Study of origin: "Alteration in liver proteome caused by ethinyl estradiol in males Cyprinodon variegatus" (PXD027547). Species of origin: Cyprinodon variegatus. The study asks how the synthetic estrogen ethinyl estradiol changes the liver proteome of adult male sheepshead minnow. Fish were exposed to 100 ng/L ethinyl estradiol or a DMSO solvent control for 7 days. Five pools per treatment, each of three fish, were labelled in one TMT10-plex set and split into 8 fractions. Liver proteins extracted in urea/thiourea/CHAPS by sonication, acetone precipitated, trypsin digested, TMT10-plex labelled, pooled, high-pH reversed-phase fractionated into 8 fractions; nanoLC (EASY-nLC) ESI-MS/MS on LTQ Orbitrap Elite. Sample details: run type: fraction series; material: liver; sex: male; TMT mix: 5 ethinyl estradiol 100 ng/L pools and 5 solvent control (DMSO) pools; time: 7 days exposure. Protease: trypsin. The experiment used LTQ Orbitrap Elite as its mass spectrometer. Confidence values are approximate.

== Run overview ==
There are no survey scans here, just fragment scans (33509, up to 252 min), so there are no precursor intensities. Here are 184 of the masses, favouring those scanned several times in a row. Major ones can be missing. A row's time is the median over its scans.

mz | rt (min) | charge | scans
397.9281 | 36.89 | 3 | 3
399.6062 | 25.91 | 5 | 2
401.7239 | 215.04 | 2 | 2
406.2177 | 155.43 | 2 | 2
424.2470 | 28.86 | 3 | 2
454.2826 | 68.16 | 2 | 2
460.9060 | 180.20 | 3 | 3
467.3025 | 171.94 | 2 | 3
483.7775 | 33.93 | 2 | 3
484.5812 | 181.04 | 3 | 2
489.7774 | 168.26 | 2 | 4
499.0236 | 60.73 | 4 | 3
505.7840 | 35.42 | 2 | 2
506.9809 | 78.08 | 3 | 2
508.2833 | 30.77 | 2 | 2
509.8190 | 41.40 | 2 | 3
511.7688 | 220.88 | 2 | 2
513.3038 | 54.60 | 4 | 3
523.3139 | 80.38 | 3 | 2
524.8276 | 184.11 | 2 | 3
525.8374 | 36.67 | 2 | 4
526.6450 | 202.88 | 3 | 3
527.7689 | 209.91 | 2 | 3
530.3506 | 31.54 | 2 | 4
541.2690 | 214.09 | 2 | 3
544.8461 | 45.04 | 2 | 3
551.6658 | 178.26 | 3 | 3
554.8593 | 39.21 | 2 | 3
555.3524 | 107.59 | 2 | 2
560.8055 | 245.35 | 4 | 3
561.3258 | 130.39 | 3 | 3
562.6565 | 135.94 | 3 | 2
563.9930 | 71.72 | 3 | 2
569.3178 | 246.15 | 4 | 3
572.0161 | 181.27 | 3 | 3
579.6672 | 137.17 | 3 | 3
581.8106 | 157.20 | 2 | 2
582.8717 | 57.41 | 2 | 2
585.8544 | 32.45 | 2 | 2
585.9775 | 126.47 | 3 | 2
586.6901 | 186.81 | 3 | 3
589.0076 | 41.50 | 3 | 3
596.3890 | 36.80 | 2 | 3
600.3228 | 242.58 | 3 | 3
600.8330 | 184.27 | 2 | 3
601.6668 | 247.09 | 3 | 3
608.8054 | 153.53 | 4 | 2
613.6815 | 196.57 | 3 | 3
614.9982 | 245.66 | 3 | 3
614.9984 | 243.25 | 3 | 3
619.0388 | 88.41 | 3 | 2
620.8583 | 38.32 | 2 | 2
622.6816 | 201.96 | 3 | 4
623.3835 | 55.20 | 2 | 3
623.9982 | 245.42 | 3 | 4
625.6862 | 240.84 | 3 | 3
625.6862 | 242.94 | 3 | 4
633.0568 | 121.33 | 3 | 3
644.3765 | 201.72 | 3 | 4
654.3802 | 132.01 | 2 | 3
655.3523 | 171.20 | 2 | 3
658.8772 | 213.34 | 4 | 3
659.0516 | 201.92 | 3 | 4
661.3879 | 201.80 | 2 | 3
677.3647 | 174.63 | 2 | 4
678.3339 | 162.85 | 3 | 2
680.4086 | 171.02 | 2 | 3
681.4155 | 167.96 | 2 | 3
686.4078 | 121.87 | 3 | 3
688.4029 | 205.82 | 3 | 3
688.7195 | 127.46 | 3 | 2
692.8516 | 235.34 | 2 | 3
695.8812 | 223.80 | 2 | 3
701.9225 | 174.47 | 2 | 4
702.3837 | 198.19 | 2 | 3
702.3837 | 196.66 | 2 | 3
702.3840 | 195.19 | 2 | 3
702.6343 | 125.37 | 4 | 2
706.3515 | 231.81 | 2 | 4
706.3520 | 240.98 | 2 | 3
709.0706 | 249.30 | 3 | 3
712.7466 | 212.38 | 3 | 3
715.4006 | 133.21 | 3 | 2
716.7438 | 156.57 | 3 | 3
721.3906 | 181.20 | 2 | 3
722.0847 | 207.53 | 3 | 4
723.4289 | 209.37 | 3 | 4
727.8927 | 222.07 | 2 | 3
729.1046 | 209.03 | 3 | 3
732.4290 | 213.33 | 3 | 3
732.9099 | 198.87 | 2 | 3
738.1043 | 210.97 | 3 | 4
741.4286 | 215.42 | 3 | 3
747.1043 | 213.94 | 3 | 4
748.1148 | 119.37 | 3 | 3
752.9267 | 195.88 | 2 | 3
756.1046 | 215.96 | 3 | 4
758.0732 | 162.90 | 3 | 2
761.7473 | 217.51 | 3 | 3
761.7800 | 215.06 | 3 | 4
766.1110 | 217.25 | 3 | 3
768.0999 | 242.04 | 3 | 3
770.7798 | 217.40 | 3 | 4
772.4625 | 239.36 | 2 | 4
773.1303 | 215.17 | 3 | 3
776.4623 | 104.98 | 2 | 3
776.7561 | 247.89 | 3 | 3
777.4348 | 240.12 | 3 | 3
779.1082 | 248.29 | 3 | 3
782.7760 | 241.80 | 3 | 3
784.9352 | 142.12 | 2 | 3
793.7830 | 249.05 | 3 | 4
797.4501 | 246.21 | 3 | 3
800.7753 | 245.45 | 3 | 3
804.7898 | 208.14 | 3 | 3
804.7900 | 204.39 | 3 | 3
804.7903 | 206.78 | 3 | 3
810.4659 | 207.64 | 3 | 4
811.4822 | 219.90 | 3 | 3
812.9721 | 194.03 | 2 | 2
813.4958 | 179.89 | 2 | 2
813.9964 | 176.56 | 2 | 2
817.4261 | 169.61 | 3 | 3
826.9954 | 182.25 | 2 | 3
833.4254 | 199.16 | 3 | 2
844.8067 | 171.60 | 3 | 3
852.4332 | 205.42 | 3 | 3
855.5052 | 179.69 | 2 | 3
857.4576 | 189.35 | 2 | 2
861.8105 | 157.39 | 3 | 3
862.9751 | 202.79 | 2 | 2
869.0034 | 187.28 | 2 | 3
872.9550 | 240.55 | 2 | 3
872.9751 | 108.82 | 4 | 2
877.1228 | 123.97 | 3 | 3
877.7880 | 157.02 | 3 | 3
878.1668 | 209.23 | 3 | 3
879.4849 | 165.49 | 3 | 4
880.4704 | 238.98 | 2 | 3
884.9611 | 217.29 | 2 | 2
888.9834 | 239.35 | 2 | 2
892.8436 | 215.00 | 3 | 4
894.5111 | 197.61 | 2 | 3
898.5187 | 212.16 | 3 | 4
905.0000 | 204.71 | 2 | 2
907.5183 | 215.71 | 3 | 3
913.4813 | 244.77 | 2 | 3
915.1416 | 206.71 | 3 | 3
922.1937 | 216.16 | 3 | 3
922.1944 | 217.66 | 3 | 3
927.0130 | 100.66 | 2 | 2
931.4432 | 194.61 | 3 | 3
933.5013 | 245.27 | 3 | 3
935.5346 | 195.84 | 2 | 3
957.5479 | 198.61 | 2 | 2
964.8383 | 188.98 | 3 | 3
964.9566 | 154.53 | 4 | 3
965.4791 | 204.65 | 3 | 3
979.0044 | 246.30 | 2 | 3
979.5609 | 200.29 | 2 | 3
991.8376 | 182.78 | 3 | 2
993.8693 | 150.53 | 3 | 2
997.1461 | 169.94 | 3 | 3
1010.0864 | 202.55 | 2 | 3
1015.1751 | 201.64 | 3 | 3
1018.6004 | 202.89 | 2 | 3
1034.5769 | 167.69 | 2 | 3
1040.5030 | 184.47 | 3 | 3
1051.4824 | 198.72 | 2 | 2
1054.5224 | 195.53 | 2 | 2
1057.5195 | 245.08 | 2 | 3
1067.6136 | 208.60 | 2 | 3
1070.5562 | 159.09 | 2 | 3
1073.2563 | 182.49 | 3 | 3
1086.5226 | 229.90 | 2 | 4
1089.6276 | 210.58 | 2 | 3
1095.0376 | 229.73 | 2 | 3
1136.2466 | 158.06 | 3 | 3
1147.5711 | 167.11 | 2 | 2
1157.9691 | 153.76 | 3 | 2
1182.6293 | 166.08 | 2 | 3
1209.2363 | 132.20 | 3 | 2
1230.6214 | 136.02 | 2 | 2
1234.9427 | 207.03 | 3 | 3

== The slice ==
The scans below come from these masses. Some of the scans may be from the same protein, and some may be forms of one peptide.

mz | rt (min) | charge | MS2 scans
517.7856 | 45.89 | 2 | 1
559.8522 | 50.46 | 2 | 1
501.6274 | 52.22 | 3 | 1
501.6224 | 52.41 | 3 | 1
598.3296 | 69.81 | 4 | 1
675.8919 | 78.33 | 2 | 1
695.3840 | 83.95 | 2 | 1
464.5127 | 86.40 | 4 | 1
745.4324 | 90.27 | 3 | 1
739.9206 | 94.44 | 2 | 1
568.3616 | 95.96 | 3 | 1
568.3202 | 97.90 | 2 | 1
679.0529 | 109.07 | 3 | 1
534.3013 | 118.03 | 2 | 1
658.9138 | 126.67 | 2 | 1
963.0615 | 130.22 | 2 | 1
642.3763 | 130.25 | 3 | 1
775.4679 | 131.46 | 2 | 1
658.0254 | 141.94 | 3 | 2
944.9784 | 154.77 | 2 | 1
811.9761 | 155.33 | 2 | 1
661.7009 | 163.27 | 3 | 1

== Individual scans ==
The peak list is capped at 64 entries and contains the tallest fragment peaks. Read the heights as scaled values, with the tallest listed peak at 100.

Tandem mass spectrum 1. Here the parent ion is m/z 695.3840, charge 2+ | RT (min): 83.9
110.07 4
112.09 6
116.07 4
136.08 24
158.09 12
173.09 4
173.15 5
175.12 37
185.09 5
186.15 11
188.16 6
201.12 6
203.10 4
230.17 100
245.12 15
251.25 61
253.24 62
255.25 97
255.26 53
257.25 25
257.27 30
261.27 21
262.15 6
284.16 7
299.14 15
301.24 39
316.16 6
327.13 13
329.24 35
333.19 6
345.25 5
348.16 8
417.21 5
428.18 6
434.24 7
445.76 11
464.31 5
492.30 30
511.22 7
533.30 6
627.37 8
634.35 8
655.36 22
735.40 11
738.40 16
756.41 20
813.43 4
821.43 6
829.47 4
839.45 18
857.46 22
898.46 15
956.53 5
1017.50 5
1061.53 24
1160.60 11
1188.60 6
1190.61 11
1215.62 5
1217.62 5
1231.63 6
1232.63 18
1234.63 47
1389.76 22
Possible peptides:
  (+229.16)-VYYTTVTASR (confidence 99%)
Peak annotations: R-NH3 immonium (112.09), Y immonium (136.08), y1-NH3 (158.09), y1 (175.12), cleaved tag (230.17), y2-NH3 (245.12), y2 (262.15), a1 (301.24), y3-NH3 (316.16), b1 (329.24), y3 (333.19), y4-NH3 (417.21), int YYT (428.18), y4 (434.24), a2 (464.31), b2 (492.30), y5 (533.30), a3 (627.37), y6 (634.35), b3 (655.36), y7 (735.40), b4-H2O (738.40), b4 (756.41), a5 (829.47), b5-H2O (839.45), b5 (857.46), y8 (898.46), b6 (956.53), y9 (1061.53), parent (1389.76)

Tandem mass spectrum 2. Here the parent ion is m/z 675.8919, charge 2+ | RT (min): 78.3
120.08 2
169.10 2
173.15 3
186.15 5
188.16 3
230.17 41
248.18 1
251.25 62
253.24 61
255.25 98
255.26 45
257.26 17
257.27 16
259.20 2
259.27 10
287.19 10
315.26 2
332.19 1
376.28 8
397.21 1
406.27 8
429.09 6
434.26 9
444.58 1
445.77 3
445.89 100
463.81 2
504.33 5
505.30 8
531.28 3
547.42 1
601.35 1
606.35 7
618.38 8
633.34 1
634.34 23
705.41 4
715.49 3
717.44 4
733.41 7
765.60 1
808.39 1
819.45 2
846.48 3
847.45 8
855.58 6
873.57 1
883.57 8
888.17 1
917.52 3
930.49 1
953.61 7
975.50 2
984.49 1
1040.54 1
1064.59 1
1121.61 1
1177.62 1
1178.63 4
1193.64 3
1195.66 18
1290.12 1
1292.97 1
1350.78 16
Possible peptides:
  (+229.16)-GFAEVNQK(+229.16) (confidence 99%)
Peak annotations: F immonium (120.08), cleaved tag (230.17), a1 (259.20), b1 (287.19), y1 (376.28), a2 (406.27), b2 (434.26), y2 (504.33), b3 (505.30), y3-NH3 (601.35), a4 (606.35), y3 (618.38), b4 (634.34), a5 (705.41), y4 (717.44), b5 (733.41), a6 (819.45), y5 (846.48), b6 (847.45), y6 (917.52), b7 (975.50), y7 (1064.59), parent (1350.78)

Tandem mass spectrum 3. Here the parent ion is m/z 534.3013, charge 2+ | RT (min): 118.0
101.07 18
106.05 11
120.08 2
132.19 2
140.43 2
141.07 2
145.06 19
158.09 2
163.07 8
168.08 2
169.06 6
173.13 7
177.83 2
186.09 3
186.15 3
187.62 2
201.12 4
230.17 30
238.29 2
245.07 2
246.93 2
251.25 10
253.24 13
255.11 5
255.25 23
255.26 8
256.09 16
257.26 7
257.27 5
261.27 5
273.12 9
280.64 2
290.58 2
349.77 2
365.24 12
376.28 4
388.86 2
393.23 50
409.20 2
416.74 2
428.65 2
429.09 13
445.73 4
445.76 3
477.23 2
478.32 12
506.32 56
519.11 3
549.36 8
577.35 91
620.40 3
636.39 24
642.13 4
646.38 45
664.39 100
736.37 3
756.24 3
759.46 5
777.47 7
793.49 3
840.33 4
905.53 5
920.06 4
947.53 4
Possible peptides:
  (+229.16)-YLASLQGS (confidence 99%)
Peak annotations: Q immonium (101.07), y1 (106.05), y2-H2O (145.06), int QG-CO (158.09), y2 (163.07), int SL-CO (173.13), int QG (186.09), int SL (201.12), cleaved tag (230.17), y3-H2O (273.12), a1 (365.24), b1 (393.23), a2 (478.32), b2 (506.32), a3 (549.36), b3 (577.35), a4 (636.39), b4-H2O (646.38), b4 (664.39), b5-H2O (759.46), b5 (777.47), b6 (905.53)

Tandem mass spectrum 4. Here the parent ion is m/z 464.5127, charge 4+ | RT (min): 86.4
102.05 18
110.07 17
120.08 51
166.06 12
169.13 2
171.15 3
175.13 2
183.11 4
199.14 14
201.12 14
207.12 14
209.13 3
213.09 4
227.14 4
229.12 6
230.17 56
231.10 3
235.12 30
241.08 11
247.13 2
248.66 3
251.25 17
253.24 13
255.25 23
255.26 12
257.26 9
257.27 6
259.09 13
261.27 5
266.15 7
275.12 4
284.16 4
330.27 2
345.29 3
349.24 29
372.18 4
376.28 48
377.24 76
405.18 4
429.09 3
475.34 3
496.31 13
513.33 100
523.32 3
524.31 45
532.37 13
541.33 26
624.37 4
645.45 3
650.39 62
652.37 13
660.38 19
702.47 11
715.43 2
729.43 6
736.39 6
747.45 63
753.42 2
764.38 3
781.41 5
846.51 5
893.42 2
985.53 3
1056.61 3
Possible peptides:
  (+229.16)-FFQEEVVPHHK(+229.16) (confidence 99%)
Peak annotations: E immonium (102.05), H immonium (110.07), F immonium (120.08), int VV-CO (171.15), int VV (199.14), int EV-CO (201.12), int PH-CO (207.12), int EV (229.12), cleaved tag (230.17), int EE-CO (231.10), int PH (235.12), int EE-H2O (241.08), int HH-CO (247.13), y2-NH3^2 (248.66), int EE (259.09), int HH (275.12), a1 (349.24), int PHH (372.18), y1 (376.28), b1 (377.24), int FQE (405.18), a2 (496.31), y2 (513.33), b2 (524.31), a3 (624.37), y3 (650.39), b3 (652.37), y4 (747.45), a4 (753.42), b4-NH3 (764.38), b4 (781.41), y5 (846.51), b5-NH3 (893.42), y7-H2O (1056.61)

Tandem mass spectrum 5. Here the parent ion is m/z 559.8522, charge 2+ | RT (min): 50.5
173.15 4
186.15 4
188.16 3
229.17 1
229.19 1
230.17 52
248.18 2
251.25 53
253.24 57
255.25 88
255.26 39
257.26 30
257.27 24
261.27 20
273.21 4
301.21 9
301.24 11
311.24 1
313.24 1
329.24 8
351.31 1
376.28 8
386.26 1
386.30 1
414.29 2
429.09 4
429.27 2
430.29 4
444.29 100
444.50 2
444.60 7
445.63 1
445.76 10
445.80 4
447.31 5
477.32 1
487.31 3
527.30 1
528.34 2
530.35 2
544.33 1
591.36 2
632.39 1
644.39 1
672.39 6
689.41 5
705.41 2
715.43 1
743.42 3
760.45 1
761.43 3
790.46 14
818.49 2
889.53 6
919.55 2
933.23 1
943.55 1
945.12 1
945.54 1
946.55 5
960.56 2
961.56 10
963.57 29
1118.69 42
Possible peptides:
  (+229.16)-VTGANAK(+229.16) (confidence 70%)
Peak annotations: cleaved tag (230.17), a1 (301.24), b1 (329.24), y1 (376.28), b2 (430.29), y2 (447.31), b3 (487.31), y3-NH3 (544.33), y4 (632.39), a5 (644.39), b5 (672.39), y5 (689.41), a6 (715.43), b6 (743.42), y6 (790.46), parent (1118.69)

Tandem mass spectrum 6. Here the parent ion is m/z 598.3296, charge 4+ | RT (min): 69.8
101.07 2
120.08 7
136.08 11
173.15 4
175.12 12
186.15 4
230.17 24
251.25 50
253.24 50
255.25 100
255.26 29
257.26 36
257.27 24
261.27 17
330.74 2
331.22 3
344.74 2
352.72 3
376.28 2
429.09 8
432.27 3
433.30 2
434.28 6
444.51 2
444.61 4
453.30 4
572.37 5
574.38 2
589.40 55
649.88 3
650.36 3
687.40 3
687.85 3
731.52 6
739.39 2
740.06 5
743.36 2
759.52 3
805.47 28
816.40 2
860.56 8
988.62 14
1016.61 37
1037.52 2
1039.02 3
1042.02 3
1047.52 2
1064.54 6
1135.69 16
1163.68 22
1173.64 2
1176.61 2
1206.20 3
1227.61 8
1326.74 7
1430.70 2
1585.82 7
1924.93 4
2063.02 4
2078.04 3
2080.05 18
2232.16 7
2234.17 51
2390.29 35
Possible peptides:
  (+229.16)-TK(+229.16)AEQFYSGDTDGK(+229.16)R (confidence 99%)
Peak annotations: Q immonium (101.07), F immonium (120.08), Y immonium (136.08), y1 (175.12), cleaved tag (230.17), b1 (331.22), b2^2 (344.74), y4^2 (352.72), y3-NH3 (572.37), y3 (589.40), y4-NH3 (687.40), y10^2 (687.85), a3 (731.52), b14^3 (739.39), y11-NH3^2 (743.36), b3 (759.52), y5 (805.47), y12^2 (816.40), a5 (988.62), b5 (1016.61), y8-NH3 (1047.52), y8 (1064.54), a6 (1135.69), b6 (1163.68), y9 (1227.61), b7 (1326.74), b10 (1585.82), parent (2390.29)

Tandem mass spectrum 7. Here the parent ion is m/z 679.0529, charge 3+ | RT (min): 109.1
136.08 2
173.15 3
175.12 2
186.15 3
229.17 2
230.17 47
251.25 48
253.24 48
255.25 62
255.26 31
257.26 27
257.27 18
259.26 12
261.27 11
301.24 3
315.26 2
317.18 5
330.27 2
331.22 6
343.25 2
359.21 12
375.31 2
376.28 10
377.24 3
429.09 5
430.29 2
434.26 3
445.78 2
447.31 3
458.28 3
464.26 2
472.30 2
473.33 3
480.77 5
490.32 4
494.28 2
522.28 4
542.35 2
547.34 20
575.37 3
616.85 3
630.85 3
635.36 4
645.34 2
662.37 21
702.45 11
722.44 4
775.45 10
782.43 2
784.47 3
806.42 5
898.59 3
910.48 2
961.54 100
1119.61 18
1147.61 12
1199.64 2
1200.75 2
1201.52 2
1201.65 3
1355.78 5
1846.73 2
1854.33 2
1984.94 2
Possible peptides:
  (+229.16)-K(+229.16)DGSDWILN(+0.98)GNK(+229.16) (confidence 99%)
Peak annotations: cleaved tag (230.17), y1 (376.28), y2 (490.32), y3 (547.34), b7^2 (630.85), y4-NH3 (645.34), y4 (662.37), b2 (702.45), y5 (775.45), b5 (961.54), b6 (1147.61), b8-H2O (1355.78)

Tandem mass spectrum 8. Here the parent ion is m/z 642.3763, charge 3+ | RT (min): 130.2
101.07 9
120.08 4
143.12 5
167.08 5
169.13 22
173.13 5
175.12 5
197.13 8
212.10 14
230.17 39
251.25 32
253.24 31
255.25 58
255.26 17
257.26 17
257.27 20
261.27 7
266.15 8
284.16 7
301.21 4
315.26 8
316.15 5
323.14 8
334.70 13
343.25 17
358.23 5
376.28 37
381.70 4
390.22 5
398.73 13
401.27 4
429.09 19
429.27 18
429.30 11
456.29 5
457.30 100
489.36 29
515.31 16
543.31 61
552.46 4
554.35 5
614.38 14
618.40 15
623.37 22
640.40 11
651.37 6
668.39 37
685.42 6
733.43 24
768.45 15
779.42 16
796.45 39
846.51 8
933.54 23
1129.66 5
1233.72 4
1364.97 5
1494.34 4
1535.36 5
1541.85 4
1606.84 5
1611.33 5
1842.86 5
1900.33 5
Possible peptides:
  (+229.16)-LNPNQPVSLDELK(+229.16) (confidence 99%)
Peak annotations: Q immonium (101.07), cleaved tag (230.17), int PVS-H2O (266.15), int PVS (284.16), a1 (315.26), int SLD (316.15), b1 (343.25), y1 (376.28), a2 (429.30), b2 (457.30), y2 (489.36), b3 (554.35), y3 (618.40), a4 (640.40), b4-NH3 (651.37), b4 (668.39), y4 (733.43), a5 (768.45), b5-NH3 (779.42), b5 (796.45), y5 (846.51), y6 (933.54), y8 (1129.66)

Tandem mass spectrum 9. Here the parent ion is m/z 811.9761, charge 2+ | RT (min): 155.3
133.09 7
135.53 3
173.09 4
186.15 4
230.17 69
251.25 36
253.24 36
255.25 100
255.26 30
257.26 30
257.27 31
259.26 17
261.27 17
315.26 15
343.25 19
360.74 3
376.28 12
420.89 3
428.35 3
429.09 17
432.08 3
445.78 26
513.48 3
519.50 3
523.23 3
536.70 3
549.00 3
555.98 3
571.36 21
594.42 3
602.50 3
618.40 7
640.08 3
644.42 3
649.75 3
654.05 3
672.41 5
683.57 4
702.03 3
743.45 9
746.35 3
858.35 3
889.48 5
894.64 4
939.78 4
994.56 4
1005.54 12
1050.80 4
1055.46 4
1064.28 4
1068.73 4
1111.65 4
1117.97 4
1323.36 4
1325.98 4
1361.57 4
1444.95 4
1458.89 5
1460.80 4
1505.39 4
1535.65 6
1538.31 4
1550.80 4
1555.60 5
Possible peptides:
  (+229.16)-LLDTAFDLEK(+229.16) (confidence 70%)
Peak annotations: cleaved tag (230.17), a1 (315.26), b1 (343.25), y1 (376.28), a2 (428.35), b3 (571.36), y3 (618.40), a4 (644.42), b4 (672.41), b5 (743.45), b7 (1005.54)

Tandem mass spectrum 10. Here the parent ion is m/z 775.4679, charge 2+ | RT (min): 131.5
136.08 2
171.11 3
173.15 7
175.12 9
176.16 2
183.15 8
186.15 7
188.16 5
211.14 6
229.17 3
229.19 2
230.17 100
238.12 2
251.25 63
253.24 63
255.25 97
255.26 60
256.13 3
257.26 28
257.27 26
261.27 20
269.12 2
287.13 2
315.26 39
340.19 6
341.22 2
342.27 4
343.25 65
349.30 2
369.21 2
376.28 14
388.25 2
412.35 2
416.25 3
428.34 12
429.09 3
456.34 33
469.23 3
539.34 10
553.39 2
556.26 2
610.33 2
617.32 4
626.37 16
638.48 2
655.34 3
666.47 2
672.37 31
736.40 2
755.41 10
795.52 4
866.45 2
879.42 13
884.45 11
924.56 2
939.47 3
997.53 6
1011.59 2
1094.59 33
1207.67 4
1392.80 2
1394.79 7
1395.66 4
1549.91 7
Possible peptides:
  (+229.16)-LLPLEESYK(+229.16) (confidence 99%)
Peak annotations: Y immonium (136.08), cleaved tag (230.17), a1 (315.26), int PLE (340.19), b1 (343.25), y1 (376.28), a2 (428.34), b2 (456.34), int PLEE (469.23), y2 (539.34), b3 (553.39), int PLEES (556.26), y3 (626.37), a4 (638.48), b4 (666.47), y4 (755.41), b5 (795.52), y5-H2O (866.45), y5 (884.45), b6 (924.56), y6 (997.53), b7 (1011.59), y7 (1094.59), y8 (1207.67), parent (1549.91)

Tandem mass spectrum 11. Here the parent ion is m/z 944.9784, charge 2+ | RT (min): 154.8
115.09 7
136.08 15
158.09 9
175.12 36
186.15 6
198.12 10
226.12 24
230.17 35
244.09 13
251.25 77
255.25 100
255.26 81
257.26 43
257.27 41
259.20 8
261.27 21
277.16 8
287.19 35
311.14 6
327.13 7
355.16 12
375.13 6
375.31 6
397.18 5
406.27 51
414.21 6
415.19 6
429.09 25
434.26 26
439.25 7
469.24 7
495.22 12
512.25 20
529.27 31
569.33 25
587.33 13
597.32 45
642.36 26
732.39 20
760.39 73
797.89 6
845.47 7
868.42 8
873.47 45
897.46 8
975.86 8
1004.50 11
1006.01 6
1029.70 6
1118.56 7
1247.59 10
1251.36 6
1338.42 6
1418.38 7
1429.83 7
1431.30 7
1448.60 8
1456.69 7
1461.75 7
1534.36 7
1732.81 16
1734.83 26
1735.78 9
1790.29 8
Possible peptides:
  (+229.16)-GFYYLMNELPQER (confidence 99%)
Peak annotations: Y immonium (136.08), y1-NH3 (158.09), y1 (175.12), cleaved tag (230.17), a1 (259.20), b1 (287.19), int PQE (355.16), int MNE (375.13), a2 (406.27), y3-H2O (414.21), y3-NH3 (415.19), b2 (434.26), y4-NH3 (512.25), y4 (529.27), a3 (569.33), b3 (597.32), y5 (642.36), a4 (732.39), b4 (760.39), a5 (845.47), y7-NH3 (868.42), b5 (873.47), b6 (1004.50), b7 (1118.56), b8 (1247.59)

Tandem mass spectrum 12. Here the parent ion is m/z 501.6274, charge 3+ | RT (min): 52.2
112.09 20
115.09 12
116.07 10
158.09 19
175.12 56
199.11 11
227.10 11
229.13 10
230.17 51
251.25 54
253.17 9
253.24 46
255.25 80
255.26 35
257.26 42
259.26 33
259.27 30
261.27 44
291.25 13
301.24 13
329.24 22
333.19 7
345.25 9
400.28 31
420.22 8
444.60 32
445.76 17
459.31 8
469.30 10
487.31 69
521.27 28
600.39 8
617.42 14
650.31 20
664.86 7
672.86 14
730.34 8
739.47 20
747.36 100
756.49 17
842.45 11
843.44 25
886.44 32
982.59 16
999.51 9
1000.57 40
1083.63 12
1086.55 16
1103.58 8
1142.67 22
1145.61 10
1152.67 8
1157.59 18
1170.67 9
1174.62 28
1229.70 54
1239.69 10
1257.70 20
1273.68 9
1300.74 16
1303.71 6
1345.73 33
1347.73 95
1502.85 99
Possible peptides:
  (+229.16)-VASIRPETSSAR (confidence 90%)
Peak annotations: R-NH3 immonium (112.09), y1-NH3 (158.09), y1 (175.12), y2-NH3 (229.13), cleaved tag (230.17), a1 (301.24), b1 (329.24), y3 (333.19), b2 (400.28), y4 (420.22), a3 (459.31), b3-H2O (469.30), b3 (487.31), y5 (521.27), b4 (600.39), y6 (650.31), y7-NH3 (730.34), b5-NH3 (739.47), y7 (747.36), b5 (756.49), y8-NH3 (886.44), b7 (982.59), y9-NH3 (999.51), b8 (1083.63), y10-NH3 (1086.55), y10 (1103.58), a9 (1142.67), b9-H2O (1152.67), y11-NH3 (1157.59), b9 (1170.67), y11 (1174.62), a10 (1229.70), b10-H2O (1239.69), b10 (1257.70), parent (1502.85)

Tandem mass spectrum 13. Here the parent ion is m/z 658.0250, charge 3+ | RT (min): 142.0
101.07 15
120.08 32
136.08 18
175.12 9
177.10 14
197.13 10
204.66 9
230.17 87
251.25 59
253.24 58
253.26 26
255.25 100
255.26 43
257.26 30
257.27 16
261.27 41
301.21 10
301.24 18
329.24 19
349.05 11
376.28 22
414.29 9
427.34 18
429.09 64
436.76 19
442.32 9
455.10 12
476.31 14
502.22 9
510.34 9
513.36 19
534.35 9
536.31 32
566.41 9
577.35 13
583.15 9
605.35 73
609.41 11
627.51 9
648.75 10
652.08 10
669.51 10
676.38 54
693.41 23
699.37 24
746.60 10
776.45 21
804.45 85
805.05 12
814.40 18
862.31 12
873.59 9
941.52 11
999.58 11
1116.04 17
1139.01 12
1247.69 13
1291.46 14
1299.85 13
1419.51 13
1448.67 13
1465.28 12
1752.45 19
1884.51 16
Possible peptides:
  (+229.16)-VFEAQLAGIDYC(+57.02)K(+229.16) (confidence 99%)
Peak annotations: Q immonium (101.07), F immonium (120.08), Y immonium (136.08), cleaved tag (230.17), a1 (301.24), b1 (329.24), y1 (376.28), b2 (476.31), y2 (536.31), a3 (577.35), b3 (605.35), b4 (676.38), y3 (699.37), a5 (776.45), b5 (804.45), y4 (814.40)

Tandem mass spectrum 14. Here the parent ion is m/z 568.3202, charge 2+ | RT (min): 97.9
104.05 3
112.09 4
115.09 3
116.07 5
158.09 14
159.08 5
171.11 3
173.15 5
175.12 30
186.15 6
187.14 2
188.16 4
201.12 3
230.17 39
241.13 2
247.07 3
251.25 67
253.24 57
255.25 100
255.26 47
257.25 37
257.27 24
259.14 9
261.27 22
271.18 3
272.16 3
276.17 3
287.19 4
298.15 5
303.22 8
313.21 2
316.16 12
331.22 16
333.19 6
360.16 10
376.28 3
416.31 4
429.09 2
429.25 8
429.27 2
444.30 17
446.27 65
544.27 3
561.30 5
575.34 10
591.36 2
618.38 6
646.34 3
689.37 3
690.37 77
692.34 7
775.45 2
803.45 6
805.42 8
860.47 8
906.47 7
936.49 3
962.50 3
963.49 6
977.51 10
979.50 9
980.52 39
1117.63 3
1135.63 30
Possible peptides:
  (+229.16)-TLMDIGTR (confidence 99%)
Peak annotations: M immonium (104.05), R-NH3 immonium (112.09), y1-NH3 (158.09), y1 (175.12), cleaved tag (230.17), y2-NH3 (259.14), int IGT (272.16), y2 (276.17), a1 (303.22), y3-NH3 (316.16), b1 (331.22), y3 (333.19), int LMD (360.16), a2 (416.31), y4-NH3 (429.25), b2 (444.30), y4 (446.27), y5-NH3 (544.27), y5 (561.30), b3 (575.34), b4 (690.37), y6 (692.34), a5 (775.45), b5 (803.45), y7 (805.42), b6 (860.47), parent (1135.63)

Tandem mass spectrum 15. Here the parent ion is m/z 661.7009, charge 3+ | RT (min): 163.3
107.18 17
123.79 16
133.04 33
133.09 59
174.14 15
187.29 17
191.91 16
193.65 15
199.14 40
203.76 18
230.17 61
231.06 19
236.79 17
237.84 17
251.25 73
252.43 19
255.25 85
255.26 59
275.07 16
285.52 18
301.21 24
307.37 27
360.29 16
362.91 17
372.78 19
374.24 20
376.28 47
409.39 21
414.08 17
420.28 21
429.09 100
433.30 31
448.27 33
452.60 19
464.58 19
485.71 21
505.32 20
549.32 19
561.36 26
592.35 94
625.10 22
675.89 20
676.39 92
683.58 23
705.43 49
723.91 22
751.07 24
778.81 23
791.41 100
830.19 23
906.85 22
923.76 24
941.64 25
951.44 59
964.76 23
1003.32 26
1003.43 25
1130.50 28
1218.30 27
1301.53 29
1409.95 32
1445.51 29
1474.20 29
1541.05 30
Possible peptides:
  (+229.16)-AFIDN(+0.98)C(+57.02)LTLLSEK(+229.16) (confidence 90%)
Peak annotations: C(cam) immonium (133.04), cleaved tag (230.17), b1 (301.21), y1 (376.28), a2 (420.28), b2 (448.27), y2 (505.32), b3 (561.36), y3 (592.35), b4 (676.39), y4 (705.43), b5 (791.41), b6 (951.44)

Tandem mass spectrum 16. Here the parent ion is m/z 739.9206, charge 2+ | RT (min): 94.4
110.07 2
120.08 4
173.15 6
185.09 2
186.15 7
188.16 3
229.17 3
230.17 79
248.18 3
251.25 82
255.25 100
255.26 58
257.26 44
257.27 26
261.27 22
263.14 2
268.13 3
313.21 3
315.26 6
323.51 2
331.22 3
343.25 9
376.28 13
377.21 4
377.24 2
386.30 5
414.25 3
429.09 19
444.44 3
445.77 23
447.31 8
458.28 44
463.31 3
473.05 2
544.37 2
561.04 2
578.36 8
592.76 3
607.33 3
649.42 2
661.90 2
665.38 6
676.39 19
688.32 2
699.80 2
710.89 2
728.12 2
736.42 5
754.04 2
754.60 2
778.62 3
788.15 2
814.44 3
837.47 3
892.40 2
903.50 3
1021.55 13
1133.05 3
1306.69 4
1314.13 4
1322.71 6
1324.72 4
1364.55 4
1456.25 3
Possible peptides:
  (+229.16)-LDPSTASMAK(+229.16) (confidence 99%)
Peak annotations: cleaved tag (230.17), a1 (315.26), b1 (343.25), y1 (376.28), y2 (447.31), b2 (458.28), y3 (578.36), y4 (665.38), y5 (736.42), b6 (814.44), y6 (837.47), y8 (1021.55)

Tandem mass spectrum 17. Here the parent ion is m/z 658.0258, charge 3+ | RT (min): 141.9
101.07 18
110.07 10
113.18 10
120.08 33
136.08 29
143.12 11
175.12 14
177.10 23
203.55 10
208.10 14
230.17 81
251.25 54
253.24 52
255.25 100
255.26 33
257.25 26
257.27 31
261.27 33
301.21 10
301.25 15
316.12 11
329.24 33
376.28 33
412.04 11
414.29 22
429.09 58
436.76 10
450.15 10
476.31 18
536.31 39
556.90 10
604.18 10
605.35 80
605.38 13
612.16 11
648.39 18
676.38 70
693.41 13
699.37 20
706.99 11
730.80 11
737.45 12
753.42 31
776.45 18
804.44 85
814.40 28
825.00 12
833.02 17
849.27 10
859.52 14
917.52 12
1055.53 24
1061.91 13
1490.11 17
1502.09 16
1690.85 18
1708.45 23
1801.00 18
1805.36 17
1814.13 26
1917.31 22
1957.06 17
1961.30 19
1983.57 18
The same precursor as scan 13 and at about the same time. The peaks in common include scan 13's b2, b3, b4, b5, y1, y2, y3 and y4.
Possible peptides:
  (+229.16)-VFEAQLAGIDYC(+57.02)K(+229.16) (confidence 99%)
Peak annotations: Q immonium (101.07), F immonium (120.08), Y immonium (136.08), cleaved tag (230.17), a1 (301.25), b1 (329.24), y1 (376.28), b2 (476.31), y2 (536.31), b3 (605.35), a4 (648.39), b4 (676.38), y3 (699.37), a5 (776.45), b5 (804.44), y4 (814.40), b6 (917.52), y7 (1055.53)

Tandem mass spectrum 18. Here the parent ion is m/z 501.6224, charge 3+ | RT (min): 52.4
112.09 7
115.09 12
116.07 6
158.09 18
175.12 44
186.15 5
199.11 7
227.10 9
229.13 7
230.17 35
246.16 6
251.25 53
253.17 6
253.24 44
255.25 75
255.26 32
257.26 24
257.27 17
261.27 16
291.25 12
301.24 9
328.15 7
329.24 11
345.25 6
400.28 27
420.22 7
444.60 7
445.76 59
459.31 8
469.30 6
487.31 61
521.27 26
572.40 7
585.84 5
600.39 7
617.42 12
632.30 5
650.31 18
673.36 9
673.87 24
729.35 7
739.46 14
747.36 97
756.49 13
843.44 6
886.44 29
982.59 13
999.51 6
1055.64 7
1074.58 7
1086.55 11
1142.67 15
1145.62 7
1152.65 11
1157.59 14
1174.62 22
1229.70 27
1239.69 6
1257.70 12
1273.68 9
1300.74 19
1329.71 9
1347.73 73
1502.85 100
The same precursor as scan 12 and at about the same time. Recurring here: scan 12's b7, b10, y1, y4, y5, y6, y7 and y11.
Possible peptides:
  (+229.16)-VASIRPETSSAR (confidence 99%)
Peak annotations: y1-NH3 (158.09), y1 (175.12), int PE-CO (199.11), int PE (227.10), y2-NH3 (229.13), cleaved tag (230.17), y2 (246.16), a1 (301.24), int PET (328.15), b1 (329.24), b2 (400.28), y4 (420.22), a3 (459.31), b3-H2O (469.30), b3 (487.31), y5 (521.27), a4 (572.40), b9^2 (585.84), b4 (600.39), y6-H2O (632.30), y6 (650.31), y7-H2O (729.35), b5-NH3 (739.46), y7 (747.36), b5 (756.49), y8-NH3 (886.44), b7 (982.59), y10-NH3 (1086.55), b9-H2O (1152.65), y11-NH3 (1157.59), y11 (1174.62), a10 (1229.70), b10-H2O (1239.69), b10 (1257.70), parent (1502.85)

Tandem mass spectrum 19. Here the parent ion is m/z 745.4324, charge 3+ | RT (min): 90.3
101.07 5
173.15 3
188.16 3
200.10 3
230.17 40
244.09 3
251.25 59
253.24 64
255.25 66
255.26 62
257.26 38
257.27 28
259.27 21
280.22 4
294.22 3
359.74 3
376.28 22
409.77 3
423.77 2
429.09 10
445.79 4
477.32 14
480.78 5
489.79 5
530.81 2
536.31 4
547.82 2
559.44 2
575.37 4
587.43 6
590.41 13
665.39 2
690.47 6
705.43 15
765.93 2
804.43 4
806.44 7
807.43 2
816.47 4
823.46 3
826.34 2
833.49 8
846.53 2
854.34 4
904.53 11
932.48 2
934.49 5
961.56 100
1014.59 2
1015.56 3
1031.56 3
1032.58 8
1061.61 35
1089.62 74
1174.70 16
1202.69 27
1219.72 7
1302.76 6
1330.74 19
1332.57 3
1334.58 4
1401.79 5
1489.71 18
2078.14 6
Possible peptides:
  (+229.16)-K(+229.16)MQDQLQAQDLTK(+229.16) (confidence 99%)
Peak annotations: Q immonium (101.07), cleaved tag (230.17), b1^2 (294.22), b2^2 (359.74), y1 (376.28), b3^2 (423.77), y2 (477.32), b5-H2O^2 (536.31), a1 (559.44), b1 (587.43), y3 (590.41), a2 (690.47), y4 (705.43), y5-NH3 (816.47), y5 (833.49), b3 (846.53), y6 (904.53), b4 (961.56), y7-H2O (1014.59), y7-NH3 (1015.56), y7 (1032.58), a5 (1061.61), b5 (1089.62), a6 (1174.70), b6 (1202.69), a7 (1302.76), b7 (1330.74), b8 (1401.79)

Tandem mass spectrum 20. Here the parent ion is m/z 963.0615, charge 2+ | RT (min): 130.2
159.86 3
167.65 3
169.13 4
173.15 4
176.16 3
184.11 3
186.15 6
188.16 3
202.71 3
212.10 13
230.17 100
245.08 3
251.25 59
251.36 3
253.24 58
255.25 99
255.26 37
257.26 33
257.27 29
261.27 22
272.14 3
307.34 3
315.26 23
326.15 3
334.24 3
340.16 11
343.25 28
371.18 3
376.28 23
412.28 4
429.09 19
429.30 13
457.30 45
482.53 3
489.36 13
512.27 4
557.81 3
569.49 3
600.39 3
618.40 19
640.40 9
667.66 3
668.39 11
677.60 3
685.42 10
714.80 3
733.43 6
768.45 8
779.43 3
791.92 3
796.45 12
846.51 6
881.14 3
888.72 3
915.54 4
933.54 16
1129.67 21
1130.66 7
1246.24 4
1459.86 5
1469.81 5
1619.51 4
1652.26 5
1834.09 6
The same neutral mass as scan 8, at another charge and at about the same time. Shared peaks include scan 8's b5, y1, y2, y3, y4, y5, y6 and y8.
Possible peptides:
  (+229.16)-LNPNQPVSLDELK(+229.16) (confidence 99%)
Peak annotations: cleaved tag (230.17), a1 (315.26), int NPN (326.15), int PNQ (340.16), b1 (343.25), y1 (376.28), a2 (429.30), b2 (457.30), y2 (489.36), int PVSLD (512.27), y3-H2O (600.39), y3 (618.40), a4 (640.40), b4 (668.39), y4 (733.43), a5 (768.45), b5-NH3 (779.43), b5 (796.45), y5 (846.51), y6 (933.54), y8 (1129.67)

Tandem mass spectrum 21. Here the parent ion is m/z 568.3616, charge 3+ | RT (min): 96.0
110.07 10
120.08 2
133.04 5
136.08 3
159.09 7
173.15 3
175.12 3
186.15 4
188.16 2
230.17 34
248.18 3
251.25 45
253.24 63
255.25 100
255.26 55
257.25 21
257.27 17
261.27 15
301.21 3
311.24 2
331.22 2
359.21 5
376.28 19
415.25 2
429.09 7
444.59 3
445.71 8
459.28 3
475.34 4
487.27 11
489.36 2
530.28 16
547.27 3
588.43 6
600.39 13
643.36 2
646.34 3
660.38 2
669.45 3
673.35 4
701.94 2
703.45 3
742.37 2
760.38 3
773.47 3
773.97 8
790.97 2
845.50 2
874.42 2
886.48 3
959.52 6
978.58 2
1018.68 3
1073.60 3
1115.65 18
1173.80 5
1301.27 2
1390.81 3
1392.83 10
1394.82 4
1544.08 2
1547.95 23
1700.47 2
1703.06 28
Possible peptides:
  (+229.16)-ANDIK(+229.16)DIVK(+229.16) (confidence 90%)
Peak annotations: cleaved tag (230.17), b1 (301.21), y1 (376.28), b2 (415.25), y2 (475.34), b3 (530.28), y3 (588.43), b4 (643.36), y8^2 (701.94), y4 (703.45), b6 (1115.65), y6 (1173.80), parent (1703.06)

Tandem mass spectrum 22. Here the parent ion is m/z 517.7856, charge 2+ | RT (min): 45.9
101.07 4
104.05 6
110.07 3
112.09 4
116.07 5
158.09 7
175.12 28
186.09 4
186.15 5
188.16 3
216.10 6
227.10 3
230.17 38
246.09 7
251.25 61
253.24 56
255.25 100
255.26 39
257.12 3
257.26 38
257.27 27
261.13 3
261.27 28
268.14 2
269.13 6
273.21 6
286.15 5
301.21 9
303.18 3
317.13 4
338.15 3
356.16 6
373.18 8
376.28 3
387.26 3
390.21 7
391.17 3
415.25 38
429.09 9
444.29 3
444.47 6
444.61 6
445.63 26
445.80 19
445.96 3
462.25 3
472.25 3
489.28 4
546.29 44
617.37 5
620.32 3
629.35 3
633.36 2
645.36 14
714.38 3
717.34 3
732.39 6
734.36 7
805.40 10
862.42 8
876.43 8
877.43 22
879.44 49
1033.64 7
Possible peptides:
  (+229.16)-ANMVSQR (confidence 99%)
Peak annotations: Q immonium (101.07), M immonium (104.05), R-NH3 immonium (112.09), y1-NH3 (158.09), y1 (175.12), cleaved tag (230.17), a1 (273.21), y2-NH3 (286.15), b1 (301.21), y2 (303.18), y3-NH3 (373.18), a2 (387.26), y3 (390.21), b2 (415.25), y4-NH3 (472.25), y4 (489.28), b3 (546.29), a4 (617.37), y5 (620.32), b4 (645.36), b5-H2O (714.38), y6-NH3 (717.34), b5 (732.39), y6 (734.36)

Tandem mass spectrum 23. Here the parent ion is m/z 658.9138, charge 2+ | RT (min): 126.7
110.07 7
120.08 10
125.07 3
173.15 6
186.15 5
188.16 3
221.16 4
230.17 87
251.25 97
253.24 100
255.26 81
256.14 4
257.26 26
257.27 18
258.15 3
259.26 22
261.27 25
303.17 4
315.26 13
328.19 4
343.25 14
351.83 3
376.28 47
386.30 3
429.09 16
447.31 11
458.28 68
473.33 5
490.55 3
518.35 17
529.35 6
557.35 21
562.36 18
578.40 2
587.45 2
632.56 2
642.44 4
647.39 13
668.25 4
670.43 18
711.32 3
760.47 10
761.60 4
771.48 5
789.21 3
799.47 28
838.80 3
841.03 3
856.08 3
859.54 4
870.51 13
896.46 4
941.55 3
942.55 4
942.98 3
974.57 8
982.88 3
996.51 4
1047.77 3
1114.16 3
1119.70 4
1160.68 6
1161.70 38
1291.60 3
Possible peptides:
  (+229.16)-LDVLEAAK(+229.16) (confidence 99%)
Peak annotations: cleaved tag (230.17), a1 (315.26), int DVL (328.19), b1 (343.25), y1 (376.28), y2 (447.31), b2 (458.28), y3 (518.35), a3 (529.35), b3 (557.35), a4 (642.44), y4 (647.39), b4 (670.43), y5 (760.47), a5 (771.48), b5 (799.47), y6 (859.54), b6 (870.51), b7 (941.55), y7 (974.57)

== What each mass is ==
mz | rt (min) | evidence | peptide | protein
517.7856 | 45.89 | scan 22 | (+229.16)-ANMVSQR | 2-oxoglutarate dehydrogenase complex component E1 (A0A3Q2CVA0)
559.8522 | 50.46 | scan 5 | (+229.16)-VTGANAK(+229.16) (uncertain) | EH-domain containing 3 (A0A3Q2FYR2), if the peptide is right
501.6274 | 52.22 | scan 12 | (+229.16)-VASIRPETSSAR | Acyl-CoA dehydrogenase long chain (A0A3Q2E541)
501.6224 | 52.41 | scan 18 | (+229.16)-VASIRPETSSAR | Acyl-CoA dehydrogenase long chain (A0A3Q2E541)
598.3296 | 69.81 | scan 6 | (+229.16)-TK(+229.16)AEQFYSGDTDGK(+229.16)R | 2-oxoglutarate dehydrogenase complex component E1 (A0A3Q2CVA0)
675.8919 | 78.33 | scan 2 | (+229.16)-GFAEVNQK(+229.16) | EGF-like domain-containing protein (A0A3Q2DQZ9)
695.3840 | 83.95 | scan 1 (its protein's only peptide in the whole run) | (+229.16)-VYYTTVTASR | SH3 domain-binding glutamic acid-rich-like protein 3 (A0A3Q2D1Y2) (rests on one peptide)
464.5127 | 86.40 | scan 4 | (+229.16)-FFQEEVVPHHK(+229.16) | Acyl-CoA dehydrogenase long chain (A0A3Q2E541)
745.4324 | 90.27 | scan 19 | (+229.16)-K(+229.16)MQDQLQAQDLTK(+229.16) | EH-domain containing 3 (A0A3Q2FYR2)
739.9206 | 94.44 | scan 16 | (+229.16)-LDPSTASMAK(+229.16) | Acyl-CoA dehydrogenase long chain (A0A3Q2E541)
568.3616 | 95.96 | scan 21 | (+229.16)-ANDIK(+229.16)DIVK(+229.16) | EGF-like domain-containing protein (A0A3Q2DQZ9)
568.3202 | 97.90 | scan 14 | (+229.16)-TLMDIGTR | Acyl-CoA dehydrogenase long chain (A0A3Q2E541)
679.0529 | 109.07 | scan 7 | (+229.16)-K(+229.16)DGSDWILN(+0.98)GNK(+229.16) | Acyl-CoA dehydrogenase long chain (A0A3Q2E541)
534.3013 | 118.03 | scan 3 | (+229.16)-YLASLQGS | ADI1
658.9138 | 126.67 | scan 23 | (+229.16)-LDVLEAAK(+229.16) | EGF-like domain-containing protein (A0A3Q2DQZ9)
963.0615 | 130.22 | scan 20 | (+229.16)-LNPNQPVSLDELK(+229.16) | ADI1
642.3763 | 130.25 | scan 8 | (+229.16)-LNPNQPVSLDELK(+229.16) | ADI1
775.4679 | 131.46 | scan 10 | (+229.16)-LLPLEESYK(+229.16) | EH-domain containing 3 (A0A3Q2FYR2)
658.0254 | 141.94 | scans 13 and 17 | (+229.16)-VFEAQLAGIDYC(+57.02)K(+229.16) | EGF-like domain-containing protein (A0A3Q2DQZ9)
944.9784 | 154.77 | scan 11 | (+229.16)-GFYYLMNELPQER | Acyl-CoA dehydrogenase long chain (A0A3Q2E541)
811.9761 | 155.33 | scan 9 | (+229.16)-LLDTAFDLEK(+229.16) (uncertain) | 2-oxoglutarate dehydrogenase complex component E1 (A0A3Q2CVA0), if the peptide is right
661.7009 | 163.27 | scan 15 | (+229.16)-AFIDN(+0.98)C(+57.02)LTLLSEK(+229.16) | Acyl-CoA dehydrogenase long chain (A0A3Q2E541)

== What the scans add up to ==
- Scans 2, 13, 17, 21 and 23: 4 peptides of EGF-like domain-containing protein (A0A3Q2DQZ9). These scans cover residues 71-79, 119-126, 276-288 and 297-304 of its 518 residues.
- Scans 3, 8 and 20: 2 peptides of Acireductone dioxygenase (ADI1, A0A3Q2DVN2). These scans cover residues 21-33 and 172-179 of its 179 residues.
- Scans 4, 7, 11, 12, 14, 15, 16 and 18: 7 peptides of Acyl-CoA dehydrogenase long chain (A0A3Q2E541). These scans cover residues 44-63, 80-90, 203-214, 293-305, 359-371 and 373-382 of its 413 residues.
- Scans 6 and 22: 2 peptides of 2-oxoglutarate dehydrogenase complex component E1 (A0A3Q2CVA0). These scans cover residues 197-211 and 452-458 of its 835 residues. Scan 9 may belong here too.
- Scans 10 and 19: 2 peptides of EH-domain containing 3 (A0A3Q2FYR2). These scans cover residues 33-41 and 358-370 of its 535 residues. Scan 5 may belong here too.